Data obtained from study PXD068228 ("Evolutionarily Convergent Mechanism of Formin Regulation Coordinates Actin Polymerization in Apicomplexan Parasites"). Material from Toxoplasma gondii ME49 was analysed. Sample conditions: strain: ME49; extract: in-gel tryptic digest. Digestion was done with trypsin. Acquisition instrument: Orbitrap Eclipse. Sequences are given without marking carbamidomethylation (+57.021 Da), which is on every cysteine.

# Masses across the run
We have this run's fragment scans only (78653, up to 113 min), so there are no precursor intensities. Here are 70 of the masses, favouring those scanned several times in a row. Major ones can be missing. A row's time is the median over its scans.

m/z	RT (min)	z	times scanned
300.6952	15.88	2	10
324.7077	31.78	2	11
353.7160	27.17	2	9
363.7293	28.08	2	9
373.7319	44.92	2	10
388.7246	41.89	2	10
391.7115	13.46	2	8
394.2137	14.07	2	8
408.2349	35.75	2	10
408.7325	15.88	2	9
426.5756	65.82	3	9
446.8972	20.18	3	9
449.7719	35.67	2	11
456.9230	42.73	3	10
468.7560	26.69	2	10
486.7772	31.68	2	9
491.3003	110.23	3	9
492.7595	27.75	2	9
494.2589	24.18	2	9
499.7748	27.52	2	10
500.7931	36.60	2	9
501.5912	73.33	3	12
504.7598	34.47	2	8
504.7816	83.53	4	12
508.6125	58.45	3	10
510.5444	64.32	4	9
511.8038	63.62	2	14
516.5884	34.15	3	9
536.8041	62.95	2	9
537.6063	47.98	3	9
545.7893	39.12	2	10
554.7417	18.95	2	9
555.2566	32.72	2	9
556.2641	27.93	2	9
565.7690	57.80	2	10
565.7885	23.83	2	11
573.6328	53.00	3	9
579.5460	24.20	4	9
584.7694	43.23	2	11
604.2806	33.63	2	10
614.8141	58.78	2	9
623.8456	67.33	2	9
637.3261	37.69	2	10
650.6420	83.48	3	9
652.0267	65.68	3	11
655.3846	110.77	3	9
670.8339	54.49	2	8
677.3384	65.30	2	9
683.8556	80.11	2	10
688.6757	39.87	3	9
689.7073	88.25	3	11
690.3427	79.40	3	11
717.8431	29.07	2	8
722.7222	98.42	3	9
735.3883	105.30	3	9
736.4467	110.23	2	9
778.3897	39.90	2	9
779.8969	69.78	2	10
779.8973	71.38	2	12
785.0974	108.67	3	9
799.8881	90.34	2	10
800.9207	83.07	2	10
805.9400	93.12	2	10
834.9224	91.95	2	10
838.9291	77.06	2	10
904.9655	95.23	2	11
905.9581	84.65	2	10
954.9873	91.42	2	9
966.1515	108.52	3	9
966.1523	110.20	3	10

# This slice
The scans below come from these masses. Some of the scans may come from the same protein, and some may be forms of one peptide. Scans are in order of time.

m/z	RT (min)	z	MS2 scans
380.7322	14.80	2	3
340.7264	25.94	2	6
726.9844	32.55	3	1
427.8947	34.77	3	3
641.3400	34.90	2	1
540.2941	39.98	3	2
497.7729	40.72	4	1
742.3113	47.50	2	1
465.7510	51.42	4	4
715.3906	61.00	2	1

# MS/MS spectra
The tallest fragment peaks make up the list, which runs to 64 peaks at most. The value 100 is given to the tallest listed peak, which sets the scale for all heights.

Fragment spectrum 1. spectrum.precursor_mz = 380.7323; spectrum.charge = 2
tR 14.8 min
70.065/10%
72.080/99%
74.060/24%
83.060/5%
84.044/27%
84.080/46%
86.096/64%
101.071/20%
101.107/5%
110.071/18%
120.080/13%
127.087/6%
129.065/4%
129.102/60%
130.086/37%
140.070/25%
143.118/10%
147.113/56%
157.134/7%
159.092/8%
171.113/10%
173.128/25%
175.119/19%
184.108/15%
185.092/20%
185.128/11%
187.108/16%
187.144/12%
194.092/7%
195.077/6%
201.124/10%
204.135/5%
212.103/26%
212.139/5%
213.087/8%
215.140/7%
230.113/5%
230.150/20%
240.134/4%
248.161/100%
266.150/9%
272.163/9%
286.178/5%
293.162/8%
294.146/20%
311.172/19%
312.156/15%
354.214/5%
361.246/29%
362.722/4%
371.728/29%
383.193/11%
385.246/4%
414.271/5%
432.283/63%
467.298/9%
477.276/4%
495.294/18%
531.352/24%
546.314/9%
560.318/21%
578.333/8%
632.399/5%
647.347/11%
Peak assignments: immonium V at 72.080; immonium T at 74.060; immonium Q-NH3 at 84.044; immonium K-NH3 at 84.080; immonium L/I at 86.096; a1+ at 101.071; immonium K at 101.107; y1-H2O+ at 129.102; y1-NH3+ at 130.086; int. VA-CO at 143.118; y1+ at 147.113; int. AI-CO at 157.134; int. VA at 171.113; int. TV-CO at 173.128; int. AI at 185.128; int. IT-CO at 187.144; int. TV at 201.124; b2-H2O+ at 212.103; b2-NH3+ at 213.087; int. IT at 215.140; b2+ at 230.113; y2-H2O+ at 230.150; y2+ at 248.161; int. TVA at 272.163; int. AIT at 286.178; b3-H2O+ at 311.172; b3-NH3+ at 312.156; y3+ at 361.246; p-H2O++ at 371.728; b4-NH3+ at 383.193; int. TVAI at 385.246; y4-H2O+ at 414.271; y4+ at 432.283; b5-H2O+ at 495.294; y5+ at 531.352; y6+ at 632.399
Top candidate: QTVAITK
Confidence in the match: firm, 99%
Runners-up: nothing close
Protein: Transmembrane protein (TGME49_225330, S8G5S4)

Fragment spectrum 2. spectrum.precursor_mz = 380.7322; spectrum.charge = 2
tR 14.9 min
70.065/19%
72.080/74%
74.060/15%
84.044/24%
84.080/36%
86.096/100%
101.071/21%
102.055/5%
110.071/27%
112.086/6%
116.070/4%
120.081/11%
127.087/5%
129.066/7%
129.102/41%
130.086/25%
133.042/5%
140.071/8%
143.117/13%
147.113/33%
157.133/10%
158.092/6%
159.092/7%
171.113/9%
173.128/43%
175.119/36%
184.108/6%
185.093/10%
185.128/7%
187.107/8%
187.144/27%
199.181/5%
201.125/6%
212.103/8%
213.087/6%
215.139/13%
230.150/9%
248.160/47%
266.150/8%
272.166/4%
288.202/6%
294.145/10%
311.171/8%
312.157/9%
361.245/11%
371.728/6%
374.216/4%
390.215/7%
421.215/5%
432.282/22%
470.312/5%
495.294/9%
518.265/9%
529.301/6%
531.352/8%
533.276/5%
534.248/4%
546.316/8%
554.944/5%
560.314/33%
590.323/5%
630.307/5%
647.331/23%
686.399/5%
Same precursor as scan 1 and at about the same time. Shared peaks include that scan's y1+, y2+, y3+, y4+ and y5+.
Peak assignments: immonium V at 72.080; immonium T at 74.060; immonium Q-NH3 at 84.044; immonium K-NH3 at 84.080; immonium L/I at 86.096; a1+ at 101.071; y1-H2O+ at 129.102; y1-NH3+ at 130.086; int. VA-CO at 143.117; y1+ at 147.113; int. AI-CO at 157.133; int. VA at 171.113; int. TV-CO at 173.128; int. AI at 185.128; int. IT-CO at 187.144; int. TV at 201.125; b2-H2O+ at 212.103; b2-NH3+ at 213.087; int. IT at 215.139; y2-H2O+ at 230.150; y2+ at 248.160; b3-H2O+ at 311.171; b3-NH3+ at 312.157; y3+ at 361.245; p-H2O++ at 371.728; y4+ at 432.282; b5-H2O+ at 495.294; y5+ at 531.352
Top candidate: QTVAITK
Confidence in the match: firm, 99%
Runners-up: nothing close
Protein: Transmembrane protein (TGME49_225330, S8G5S4)

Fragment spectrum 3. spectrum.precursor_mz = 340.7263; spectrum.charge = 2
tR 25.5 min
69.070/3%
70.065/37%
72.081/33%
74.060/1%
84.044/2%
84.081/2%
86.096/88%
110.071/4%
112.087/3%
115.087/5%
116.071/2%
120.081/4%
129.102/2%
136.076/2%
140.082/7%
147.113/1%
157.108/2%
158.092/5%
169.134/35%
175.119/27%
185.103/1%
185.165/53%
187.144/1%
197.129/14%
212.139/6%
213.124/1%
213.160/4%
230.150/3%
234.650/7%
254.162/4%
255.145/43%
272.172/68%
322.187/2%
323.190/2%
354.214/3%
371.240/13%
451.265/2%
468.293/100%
Peak assignments: nothing assigned
Top candidate: no confident match

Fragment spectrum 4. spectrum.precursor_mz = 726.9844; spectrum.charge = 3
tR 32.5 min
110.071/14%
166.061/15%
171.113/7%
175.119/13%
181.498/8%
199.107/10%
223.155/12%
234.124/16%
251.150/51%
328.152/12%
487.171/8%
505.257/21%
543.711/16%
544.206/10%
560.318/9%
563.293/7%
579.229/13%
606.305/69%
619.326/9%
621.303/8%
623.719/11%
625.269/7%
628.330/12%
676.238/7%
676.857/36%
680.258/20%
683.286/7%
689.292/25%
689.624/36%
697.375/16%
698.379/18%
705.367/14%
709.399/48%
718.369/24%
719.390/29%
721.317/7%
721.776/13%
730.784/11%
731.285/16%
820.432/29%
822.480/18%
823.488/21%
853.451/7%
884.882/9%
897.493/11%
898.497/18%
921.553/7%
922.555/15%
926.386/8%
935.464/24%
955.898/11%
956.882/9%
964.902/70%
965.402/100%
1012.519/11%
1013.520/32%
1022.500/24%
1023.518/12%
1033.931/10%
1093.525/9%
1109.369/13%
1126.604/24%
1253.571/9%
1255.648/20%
Peak assignments: immonium H at 110.071; y1+ at 175.119; a2+ at 223.155; b2+ at 251.150; y4+ at 505.257; b8++ at 543.711; b9++ at 579.229; y5+ at 606.305; b11++ at 680.258; y17+++ at 689.292; y17+++ isotope at 689.624; y6+ at 719.390; p-NH3+++ at 721.317; b12-H2O++ at 721.776; b12++ at 730.784; b12++ isotope at 731.285; y7+ at 820.432; y15++ at 884.882; b7+ at 926.386; y8+ at 935.464; y16-H2O++ at 955.898; y16++ at 964.902; y16++ isotope at 965.402; y9+ at 1022.500; y10+ at 1093.525; y11+ at 1253.571
Top candidate: LHCERDDCASDTITGCIR
Confidence in the match: firm, 99%
Runners-up: nothing close
Protein: Transmembrane protein (TGME49_225330, S8G5S4)
Likely also present: TPELDSIHQGTVR, charge 2, m/z 726.88; its peaks: b2+ at 199.107; b3+ at 328.152; y5+ at 560.318; y6+ at 697.375; y8+ at 897.493; y9+ at 1012.519

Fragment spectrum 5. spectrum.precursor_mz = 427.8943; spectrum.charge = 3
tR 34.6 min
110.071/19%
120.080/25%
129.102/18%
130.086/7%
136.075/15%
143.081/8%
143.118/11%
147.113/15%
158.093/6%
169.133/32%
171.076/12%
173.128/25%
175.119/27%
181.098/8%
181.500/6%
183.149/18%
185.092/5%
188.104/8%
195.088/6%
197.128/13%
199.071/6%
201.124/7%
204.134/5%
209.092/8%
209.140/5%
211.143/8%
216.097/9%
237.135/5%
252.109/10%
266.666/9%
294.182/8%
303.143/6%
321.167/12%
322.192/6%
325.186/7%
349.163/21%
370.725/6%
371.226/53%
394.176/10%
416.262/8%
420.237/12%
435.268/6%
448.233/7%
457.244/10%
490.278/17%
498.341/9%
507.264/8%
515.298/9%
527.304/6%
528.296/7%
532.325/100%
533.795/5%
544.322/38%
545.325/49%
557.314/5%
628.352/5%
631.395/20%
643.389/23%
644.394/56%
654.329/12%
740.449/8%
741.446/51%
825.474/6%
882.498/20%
Peak assignments: immonium H at 110.071; immonium F at 120.080; y1-NH3+ at 158.093; y1+ at 175.119; a2+ at 188.104; b2-NH3+ at 199.071; b2+ at 216.097; int. GGH at 252.109; y4++ at 266.666; y2+ at 322.192; int. PGGH at 349.163; y3+ at 435.268; int. PGGHV at 448.233; y9++ at 490.278; y4-NH3+ at 515.298; y4+ at 532.325; y10++ at 533.795; y5+ at 631.395; y7+ at 825.474; y8+ at 882.498
Top candidate: NTSPGGHVPIFR
Confidence in the match: firm, 99%
Runners-up: nothing close
Protein: Transmembrane protein (TGME49_225330, S8G5S4)

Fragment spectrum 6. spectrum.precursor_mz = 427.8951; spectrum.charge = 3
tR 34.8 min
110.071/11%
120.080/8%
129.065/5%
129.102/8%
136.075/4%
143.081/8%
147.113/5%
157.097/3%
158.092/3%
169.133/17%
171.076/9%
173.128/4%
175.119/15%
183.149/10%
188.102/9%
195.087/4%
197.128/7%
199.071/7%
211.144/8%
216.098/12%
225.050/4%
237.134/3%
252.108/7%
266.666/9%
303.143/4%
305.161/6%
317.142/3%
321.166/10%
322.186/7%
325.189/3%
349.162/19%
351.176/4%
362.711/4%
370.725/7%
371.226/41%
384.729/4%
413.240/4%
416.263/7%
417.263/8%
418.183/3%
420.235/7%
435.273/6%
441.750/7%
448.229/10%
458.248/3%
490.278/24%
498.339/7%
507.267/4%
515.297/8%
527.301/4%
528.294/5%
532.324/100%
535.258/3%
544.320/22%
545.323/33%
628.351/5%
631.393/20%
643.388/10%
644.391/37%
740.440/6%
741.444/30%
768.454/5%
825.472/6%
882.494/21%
The same precursor as scan 5 and at about the same time. Shared peaks include scan 5's y2+, y3+, y4+, y4++, y5+, y7+, y8+ and y9++.
Peak assignments: immonium H at 110.071; immonium F at 120.080; y1-NH3+ at 158.092; int. VP-CO at 169.133; y1+ at 175.119; int. PI-CO at 183.149; a2+ at 188.102; int. GH at 195.087; int. VP at 197.128; b2-NH3+ at 199.071; int. PI at 211.144; b2+ at 216.098; int. HV at 237.134; int. GGH at 252.108; y4++ at 266.666; y2-NH3+ at 305.161; b7-H2O++ at 317.142; y2+ at 322.186; int. PGGH at 349.162; int. GGHV at 351.176; y6++ at 384.729; y7++ at 413.240; y3-H2O+ at 417.263; y3+ at 435.273; y8++ at 441.750; int. PGGHV at 448.229; y9++ at 490.278; y4-NH3+ at 515.297; y4+ at 532.324; y5+ at 631.393; y6+ at 768.454; y7+ at 825.472; y8+ at 882.494
Top candidate: NTSPGGHVPIFR
Confidence in the match: firm, 99%
Runners-up: nothing close
Protein: Transmembrane protein (TGME49_225330, S8G5S4)

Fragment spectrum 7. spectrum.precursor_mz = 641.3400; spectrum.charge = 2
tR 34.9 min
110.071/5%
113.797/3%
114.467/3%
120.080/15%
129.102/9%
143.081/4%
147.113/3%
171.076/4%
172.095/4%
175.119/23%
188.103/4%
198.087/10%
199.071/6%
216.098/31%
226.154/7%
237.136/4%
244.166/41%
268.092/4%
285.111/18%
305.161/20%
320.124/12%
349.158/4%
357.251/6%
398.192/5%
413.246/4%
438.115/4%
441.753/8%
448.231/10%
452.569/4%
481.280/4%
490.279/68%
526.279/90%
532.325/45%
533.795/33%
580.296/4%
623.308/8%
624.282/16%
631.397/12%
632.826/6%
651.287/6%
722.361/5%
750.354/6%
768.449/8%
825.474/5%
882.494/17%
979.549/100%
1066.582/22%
Same neutral mass as scan 6, at another charge and at about the same time. Recurring here: scan 6's y4+, y5+, y6+, y7+, y7++, y8+, y8++ and y9++.
Peak assignments: immonium H at 110.071; immonium F at 120.080; y1+ at 175.119; a2+ at 188.103; b2-H2O+ at 198.087; b2-NH3+ at 199.071; b2+ at 216.098; int. HV at 237.136; y2-NH3+ at 305.161; y7++ at 413.246; y8++ at 441.753; int. PGGHV at 448.231; y9++ at 490.279; y4+ at 532.325; y10++ at 533.795; y5+ at 631.397; p-NH3++ at 632.826; b7+ at 651.287; a8+ at 722.361; b8+ at 750.354; y6+ at 768.449; y7+ at 825.474; y8+ at 882.494; y9+ at 979.549; y10+ at 1066.582
Top candidate: NTSPGGHVPIFR
Confidence in the match: firm, 99%
Runners-up: nothing close
Protein: Transmembrane protein (TGME49_225330, S8G5S4)

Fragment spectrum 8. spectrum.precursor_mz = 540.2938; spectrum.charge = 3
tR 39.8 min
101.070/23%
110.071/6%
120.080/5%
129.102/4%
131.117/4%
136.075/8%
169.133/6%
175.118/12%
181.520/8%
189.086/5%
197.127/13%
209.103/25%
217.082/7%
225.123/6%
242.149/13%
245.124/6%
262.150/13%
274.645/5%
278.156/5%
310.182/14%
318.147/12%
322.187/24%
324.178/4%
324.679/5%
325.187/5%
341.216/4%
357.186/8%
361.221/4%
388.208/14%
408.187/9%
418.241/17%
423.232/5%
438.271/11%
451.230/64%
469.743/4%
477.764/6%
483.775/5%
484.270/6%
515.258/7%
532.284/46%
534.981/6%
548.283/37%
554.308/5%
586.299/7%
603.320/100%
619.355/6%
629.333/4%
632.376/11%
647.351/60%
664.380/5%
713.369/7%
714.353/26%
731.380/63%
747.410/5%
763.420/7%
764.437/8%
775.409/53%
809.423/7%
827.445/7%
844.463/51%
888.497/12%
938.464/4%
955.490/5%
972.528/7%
Peak assignments: immonium Q at 101.070; immonium H at 110.071; int. PV-CO at 169.133; y1+ at 175.118; int. PV at 197.127; b2+ at 209.103; int. QL at 242.149; y2-NH3+ at 245.124; y2+ at 262.150; b5++ at 274.645; b3+ at 322.187; b6++ at 324.178; int. PVQ at 325.187; int. VQL at 341.216; y7-H2O++ at 357.186; y3+ at 361.221; b7++ at 388.208; y4+ at 418.241; a4+ at 423.232; int. PVQL at 438.271; b4+ at 451.230; y9-H2O++ at 477.764; y5-NH3+ at 515.258; y5+ at 532.284; b5+ at 548.283; y6-NH3+ at 586.299; y6+ at 603.320; a6+ at 619.355; b6+ at 647.351; y7-H2O+ at 713.369; y7-NH3+ at 714.353; y7+ at 731.380; a7+ at 747.410; b7+ at 775.409; y8+ at 844.463; b8+ at 888.497; y9-NH3+ at 955.490; y9+ at 972.528
Top candidate: AHIEPVQLQANGVSR
Confidence in the match: firm, 98%
Runners-up: nothing close
Protein: Transmembrane protein (TGME49_225330, S8G5S4)

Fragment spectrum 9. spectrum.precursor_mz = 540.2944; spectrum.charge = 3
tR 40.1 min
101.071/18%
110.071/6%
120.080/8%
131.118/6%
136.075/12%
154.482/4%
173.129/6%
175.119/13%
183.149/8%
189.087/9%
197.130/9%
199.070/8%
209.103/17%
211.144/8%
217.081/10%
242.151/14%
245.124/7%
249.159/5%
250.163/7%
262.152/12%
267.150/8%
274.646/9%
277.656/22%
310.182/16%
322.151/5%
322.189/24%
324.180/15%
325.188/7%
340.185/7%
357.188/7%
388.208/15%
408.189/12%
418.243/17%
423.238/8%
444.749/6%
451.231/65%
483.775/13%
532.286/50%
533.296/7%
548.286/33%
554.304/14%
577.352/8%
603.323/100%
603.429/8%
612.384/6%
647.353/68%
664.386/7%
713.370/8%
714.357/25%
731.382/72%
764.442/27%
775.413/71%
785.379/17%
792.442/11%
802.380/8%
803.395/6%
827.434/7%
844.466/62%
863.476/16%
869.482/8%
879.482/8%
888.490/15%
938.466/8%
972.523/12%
The same precursor as scan 8 and at about the same time. Recurring here: that scan's y1+, y2+, y4+, y5+, y6+, y7+, y8+ and y9+.
Peak assignments: immonium Q at 101.071; immonium H at 110.071; y1+ at 175.119; int. PV at 197.130; b2+ at 209.103; int. QL at 242.151; y2-NH3+ at 245.124; y2+ at 262.152; b5++ at 274.646; b3+ at 322.189; b6++ at 324.180; int. PVQ at 325.188; int. IEP at 340.185; y7-H2O++ at 357.188; b7++ at 388.208; y4+ at 418.243; a4+ at 423.238; b8++ at 444.749; b4+ at 451.231; y5+ at 532.286; b5+ at 548.286; y6+ at 603.323; b6+ at 647.353; y7-H2O+ at 713.370; y7-NH3+ at 714.357; y7+ at 731.382; b7+ at 775.413; y8-NH3+ at 827.434; y8+ at 844.466; b8+ at 888.490; y9+ at 972.523
Top candidate: AHIEPVQLQANGVSR
Confidence in the match: firm, 99%
Runners-up: nothing close
Protein: Transmembrane protein (TGME49_225330, S8G5S4)

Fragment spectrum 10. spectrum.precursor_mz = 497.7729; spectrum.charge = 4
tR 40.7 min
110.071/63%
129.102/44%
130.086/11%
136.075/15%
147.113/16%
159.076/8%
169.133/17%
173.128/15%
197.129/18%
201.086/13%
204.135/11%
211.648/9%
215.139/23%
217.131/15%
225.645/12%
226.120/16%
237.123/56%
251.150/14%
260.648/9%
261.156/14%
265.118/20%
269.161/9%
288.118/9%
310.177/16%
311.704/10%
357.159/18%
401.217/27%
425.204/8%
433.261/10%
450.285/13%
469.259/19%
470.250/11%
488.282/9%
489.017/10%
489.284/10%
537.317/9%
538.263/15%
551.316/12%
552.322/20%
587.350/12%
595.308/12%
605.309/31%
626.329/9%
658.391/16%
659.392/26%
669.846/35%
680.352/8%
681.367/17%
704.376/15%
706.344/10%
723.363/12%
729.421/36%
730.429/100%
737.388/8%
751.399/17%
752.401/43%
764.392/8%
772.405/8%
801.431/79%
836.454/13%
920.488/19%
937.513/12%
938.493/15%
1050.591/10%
Peak assignments: immonium H at 110.071; y1-H2O+ at 129.102; y1-NH3+ at 130.086; y1+ at 147.113; b4-NH3++ at 217.131; b4++ at 225.645; b5-NH3++ at 260.648; y2+ at 261.156; b5++ at 269.161; int. SAE at 288.118; int. PVC at 357.159; y7++ at 401.217; b4-NH3+ at 433.261; b4+ at 450.285; b9++ at 469.259; b5+ at 537.317; y5+ at 605.309; y11++ at 626.329; y12++ at 669.846; y6+ at 704.376; b14++ at 772.405; y7+ at 801.431; b9-NH3+ at 920.488; b9+ at 937.513; y8+ at 938.493; b10+ at 1050.591
Top candidate: KAIHSLSAELHPVCLANK
Confidence in the match: firm, 99%
Runners-up: nothing close
Protein: Transmembrane protein (TGME49_225330, S8G5S4)
Likely also present: TYAAVEALR, charge 2, m/z 497.27; its peaks: b2+ at 265.118; y4+ at 488.282; y5+ at 587.350; y6+ at 658.391; b7+ at 706.344

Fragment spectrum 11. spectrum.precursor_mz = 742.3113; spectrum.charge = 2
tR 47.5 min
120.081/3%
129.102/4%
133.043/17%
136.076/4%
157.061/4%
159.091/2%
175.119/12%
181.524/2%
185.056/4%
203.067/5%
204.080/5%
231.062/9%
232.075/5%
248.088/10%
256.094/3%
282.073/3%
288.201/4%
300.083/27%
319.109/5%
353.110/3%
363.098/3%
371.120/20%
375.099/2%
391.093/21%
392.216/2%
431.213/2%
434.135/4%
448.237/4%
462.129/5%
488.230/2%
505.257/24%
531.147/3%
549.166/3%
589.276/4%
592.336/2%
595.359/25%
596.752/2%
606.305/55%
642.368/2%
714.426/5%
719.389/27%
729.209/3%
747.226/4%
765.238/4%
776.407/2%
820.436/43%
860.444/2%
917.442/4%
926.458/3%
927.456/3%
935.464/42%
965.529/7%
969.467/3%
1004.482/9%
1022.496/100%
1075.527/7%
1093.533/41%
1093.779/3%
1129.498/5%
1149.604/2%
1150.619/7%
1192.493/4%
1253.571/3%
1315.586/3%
Relative to scan 4, the neutral mass is about 695.32 Da lighter. Recurring here: scan 4's y4+, y5+, y6+, y7+, y8+, y9+, y10+ and y11+. Moved by the same mass: scan 4's b7+ to 231.062 (b2+ here).
Peak assignments: immonium C(cam) at 133.043; y1+ at 175.119; a2+ at 203.067; int. CA-CO at 204.080; b2+ at 231.062; int. CA at 232.075; y2+ at 288.201; int. CAS at 319.109; a3+ at 363.098; b3+ at 391.093; y3-NH3+ at 431.213; a4+ at 434.135; y3+ at 448.237; b4+ at 462.129; y4-NH3+ at 488.230; y4+ at 505.257; b5-H2O+ at 531.147; b5+ at 549.166; y5-NH3+ at 589.276; y5+ at 606.305; y6+ at 719.389; b7-H2O+ at 747.226; b7+ at 765.238; y7+ at 820.436; y8+ at 935.464; y9-H2O+ at 1004.482; y9+ at 1022.496; y10-H2O+ at 1075.527; y10+ at 1093.533; y11+ at 1253.571
Top candidate: DDCASDTITGCIR
Confidence in the match: firm, 99%
Runners-up: nothing close
Protein: Transmembrane protein (TGME49_225330, S8G5S4)

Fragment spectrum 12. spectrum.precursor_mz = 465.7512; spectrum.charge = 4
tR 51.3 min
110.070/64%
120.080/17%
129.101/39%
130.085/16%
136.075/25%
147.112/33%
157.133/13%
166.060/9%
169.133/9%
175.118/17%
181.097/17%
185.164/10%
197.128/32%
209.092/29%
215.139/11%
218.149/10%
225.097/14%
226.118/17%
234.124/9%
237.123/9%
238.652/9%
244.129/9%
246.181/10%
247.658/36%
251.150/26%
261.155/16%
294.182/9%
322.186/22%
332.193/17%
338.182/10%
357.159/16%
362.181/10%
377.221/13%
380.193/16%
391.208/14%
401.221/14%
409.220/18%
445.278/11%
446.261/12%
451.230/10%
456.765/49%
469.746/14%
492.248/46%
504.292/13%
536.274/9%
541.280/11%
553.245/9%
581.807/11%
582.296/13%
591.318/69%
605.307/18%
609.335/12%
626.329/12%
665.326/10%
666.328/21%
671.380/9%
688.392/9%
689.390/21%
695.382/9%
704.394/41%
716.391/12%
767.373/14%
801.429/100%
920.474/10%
Against scan 10, the neutral mass is about 128.09 Da lighter. The peaks in common include scan 10's y1+, y2+, y5+, y7+, y7++ and y11++. Moved by the same mass: that scan's b5+ to 409.220 (b4+ here).
Peak assignments: immonium H at 110.070; y1-H2O+ at 129.101; y1-NH3+ at 130.085; y1+ at 147.112; a2+ at 157.133; int. PV-CO at 169.133; int. PV at 197.128; int. HS at 225.097; y2-NH3+ at 244.129; int. IH at 251.150; y2+ at 261.155; b3+ at 322.186; y3+ at 332.193; int. IHS at 338.182; int. PVC at 357.159; int. ELH-H2O at 362.181; int. ELH at 380.193; b4-H2O+ at 391.208; y7++ at 401.221; b4+ at 409.220; y4+ at 445.278; int. AELH at 451.230; y8++ at 469.746; b5-H2O+ at 504.292; int. PVCLA at 541.280; y10-H2O++ at 581.807; y10-NH3++ at 582.296; b6-H2O+ at 591.318; y5+ at 605.307; b6+ at 609.335; y11++ at 626.329; y7+ at 801.429
Top candidate: AIHSLSAELHPVCLANK
Confidence in the match: firm, 99%
Runners-up: nothing close
Protein: Transmembrane protein (TGME49_225330, S8G5S4)

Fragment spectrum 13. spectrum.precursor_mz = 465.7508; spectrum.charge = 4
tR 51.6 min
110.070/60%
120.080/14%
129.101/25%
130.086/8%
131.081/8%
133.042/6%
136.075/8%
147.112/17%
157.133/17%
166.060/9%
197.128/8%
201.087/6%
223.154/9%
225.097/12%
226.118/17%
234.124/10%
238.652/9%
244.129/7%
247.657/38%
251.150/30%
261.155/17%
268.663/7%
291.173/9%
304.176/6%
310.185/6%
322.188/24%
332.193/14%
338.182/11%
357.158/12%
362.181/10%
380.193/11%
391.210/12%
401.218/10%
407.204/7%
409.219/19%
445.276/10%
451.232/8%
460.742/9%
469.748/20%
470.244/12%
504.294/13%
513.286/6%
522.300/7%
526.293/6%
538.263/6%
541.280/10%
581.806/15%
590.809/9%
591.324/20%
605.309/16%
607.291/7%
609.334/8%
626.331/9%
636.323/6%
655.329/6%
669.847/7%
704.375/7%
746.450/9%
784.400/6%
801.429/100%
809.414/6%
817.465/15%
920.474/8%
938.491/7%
The same precursor as scan 12 and at about the same time. The peaks in common include that scan's y2+, y3+, y4+, y5+, y7+, y7++, y8++ and y11++.
Peak assignments: immonium H at 110.070; y1-H2O+ at 129.101; y1-NH3+ at 130.086; y2++ at 131.081; immonium C(cam) at 133.042; y1+ at 147.112; a2+ at 157.133; int. PV at 197.128; int. AE at 201.087; int. IH-CO at 223.154; int. HS at 225.097; y2-NH3+ at 244.129; int. IH at 251.150; y2+ at 261.155; b3-H2O+ at 304.176; b3+ at 322.188; y3+ at 332.193; int. IHS at 338.182; int. PVC at 357.158; int. ELH-H2O at 362.181; int. ELH at 380.193; b4-H2O+ at 391.210; y7++ at 401.218; b4+ at 409.219; y4+ at 445.276; int. AELH at 451.232; y8++ at 469.748; int. PVCL at 470.244; b5-H2O+ at 504.294; b5+ at 522.300; y9++ at 526.293; int. PVCLA at 541.280; y10-H2O++ at 581.806; y10++ at 590.809; b6-H2O+ at 591.324; y5+ at 605.309; b6+ at 609.334; y11++ at 626.331; y12++ at 669.847; y6+ at 704.375; y7-NH3+ at 784.400; y7+ at 801.429; b8+ at 809.414; y8+ at 938.491
Top candidate: AIHSLSAELHPVCLANK
Confidence in the match: firm, 99%
Runners-up: nothing close
Protein: Transmembrane protein (TGME49_225330, S8G5S4)

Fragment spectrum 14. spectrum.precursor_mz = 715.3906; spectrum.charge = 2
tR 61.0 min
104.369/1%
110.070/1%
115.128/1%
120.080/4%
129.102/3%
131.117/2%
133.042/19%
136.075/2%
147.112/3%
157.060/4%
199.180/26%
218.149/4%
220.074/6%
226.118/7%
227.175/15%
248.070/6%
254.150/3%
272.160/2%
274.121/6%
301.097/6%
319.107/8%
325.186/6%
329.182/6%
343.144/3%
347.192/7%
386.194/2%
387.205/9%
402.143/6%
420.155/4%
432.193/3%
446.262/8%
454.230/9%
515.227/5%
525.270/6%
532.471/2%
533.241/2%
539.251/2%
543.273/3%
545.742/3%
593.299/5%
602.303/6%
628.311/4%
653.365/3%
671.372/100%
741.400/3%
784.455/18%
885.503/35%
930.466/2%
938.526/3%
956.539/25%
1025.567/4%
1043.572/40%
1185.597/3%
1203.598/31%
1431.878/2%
Peak assignments: y1-H2O+ at 129.102; immonium C(cam) at 133.042; y1+ at 147.112; a2+ at 199.180; y2+ at 218.149; int. CS-CO at 220.074; int. PQ at 226.118; b2+ at 227.175; int. CS at 248.070; int. LC at 274.121; int. CSA-H2O at 301.097; int. CSA at 319.107; int. PQV at 325.186; y3-H2O+ at 329.182; y3+ at 347.192; b3+ at 387.205; int. CSAT at 420.155; int. LCSA at 432.193; y4+ at 446.262; int. PQVE at 454.230; int. PQVEA at 525.270; y11-H2O++ at 593.299; y11++ at 602.303; b6-H2O+ at 628.311; y6-H2O+ at 653.365; y6+ at 671.372; b7-H2O+ at 741.400; y7+ at 784.455; y8+ at 885.503; y9-H2O+ at 938.526; y9+ at 956.539; y10-H2O+ at 1025.567; y10+ at 1043.572; y11-H2O+ at 1185.597; y11+ at 1203.598
Top candidate: LLCSATLPQVEAK
Confidence in the match: firm, 99%
Runners-up: nothing close
Protein: Transmembrane protein (TGME49_225330, S8G5S4)

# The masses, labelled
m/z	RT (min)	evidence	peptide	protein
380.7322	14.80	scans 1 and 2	QTVAITK	Transmembrane protein (S8G5S4)
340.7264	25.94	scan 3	unknown	-
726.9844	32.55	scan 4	LHCERDDCASDTITGCIR	Transmembrane protein (S8G5S4)
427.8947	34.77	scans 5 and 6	NTSPGGHVPIFR	Transmembrane protein (S8G5S4)
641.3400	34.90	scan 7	NTSPGGHVPIFR	Transmembrane protein (S8G5S4)
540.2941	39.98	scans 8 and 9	AHIEPVQLQANGVSR	Transmembrane protein (S8G5S4)
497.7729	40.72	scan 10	KAIHSLSAELHPVCLANK	Transmembrane protein (S8G5S4)
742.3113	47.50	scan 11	DDCASDTITGCIR	Transmembrane protein (S8G5S4)
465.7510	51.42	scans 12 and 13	AIHSLSAELHPVCLANK	Transmembrane protein (S8G5S4)
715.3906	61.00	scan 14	LLCSATLPQVEAK	Transmembrane protein (S8G5S4)

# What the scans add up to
- Scans 1, 2, 4, 5, 6, 7, 8, 9, 10, 11, 12, 13 and 14: 8 peptides of Transmembrane protein (TGME49_225330, S8G5S4). These scans cover residues 444-462, 505-537 and 563-593 of its 699 residues.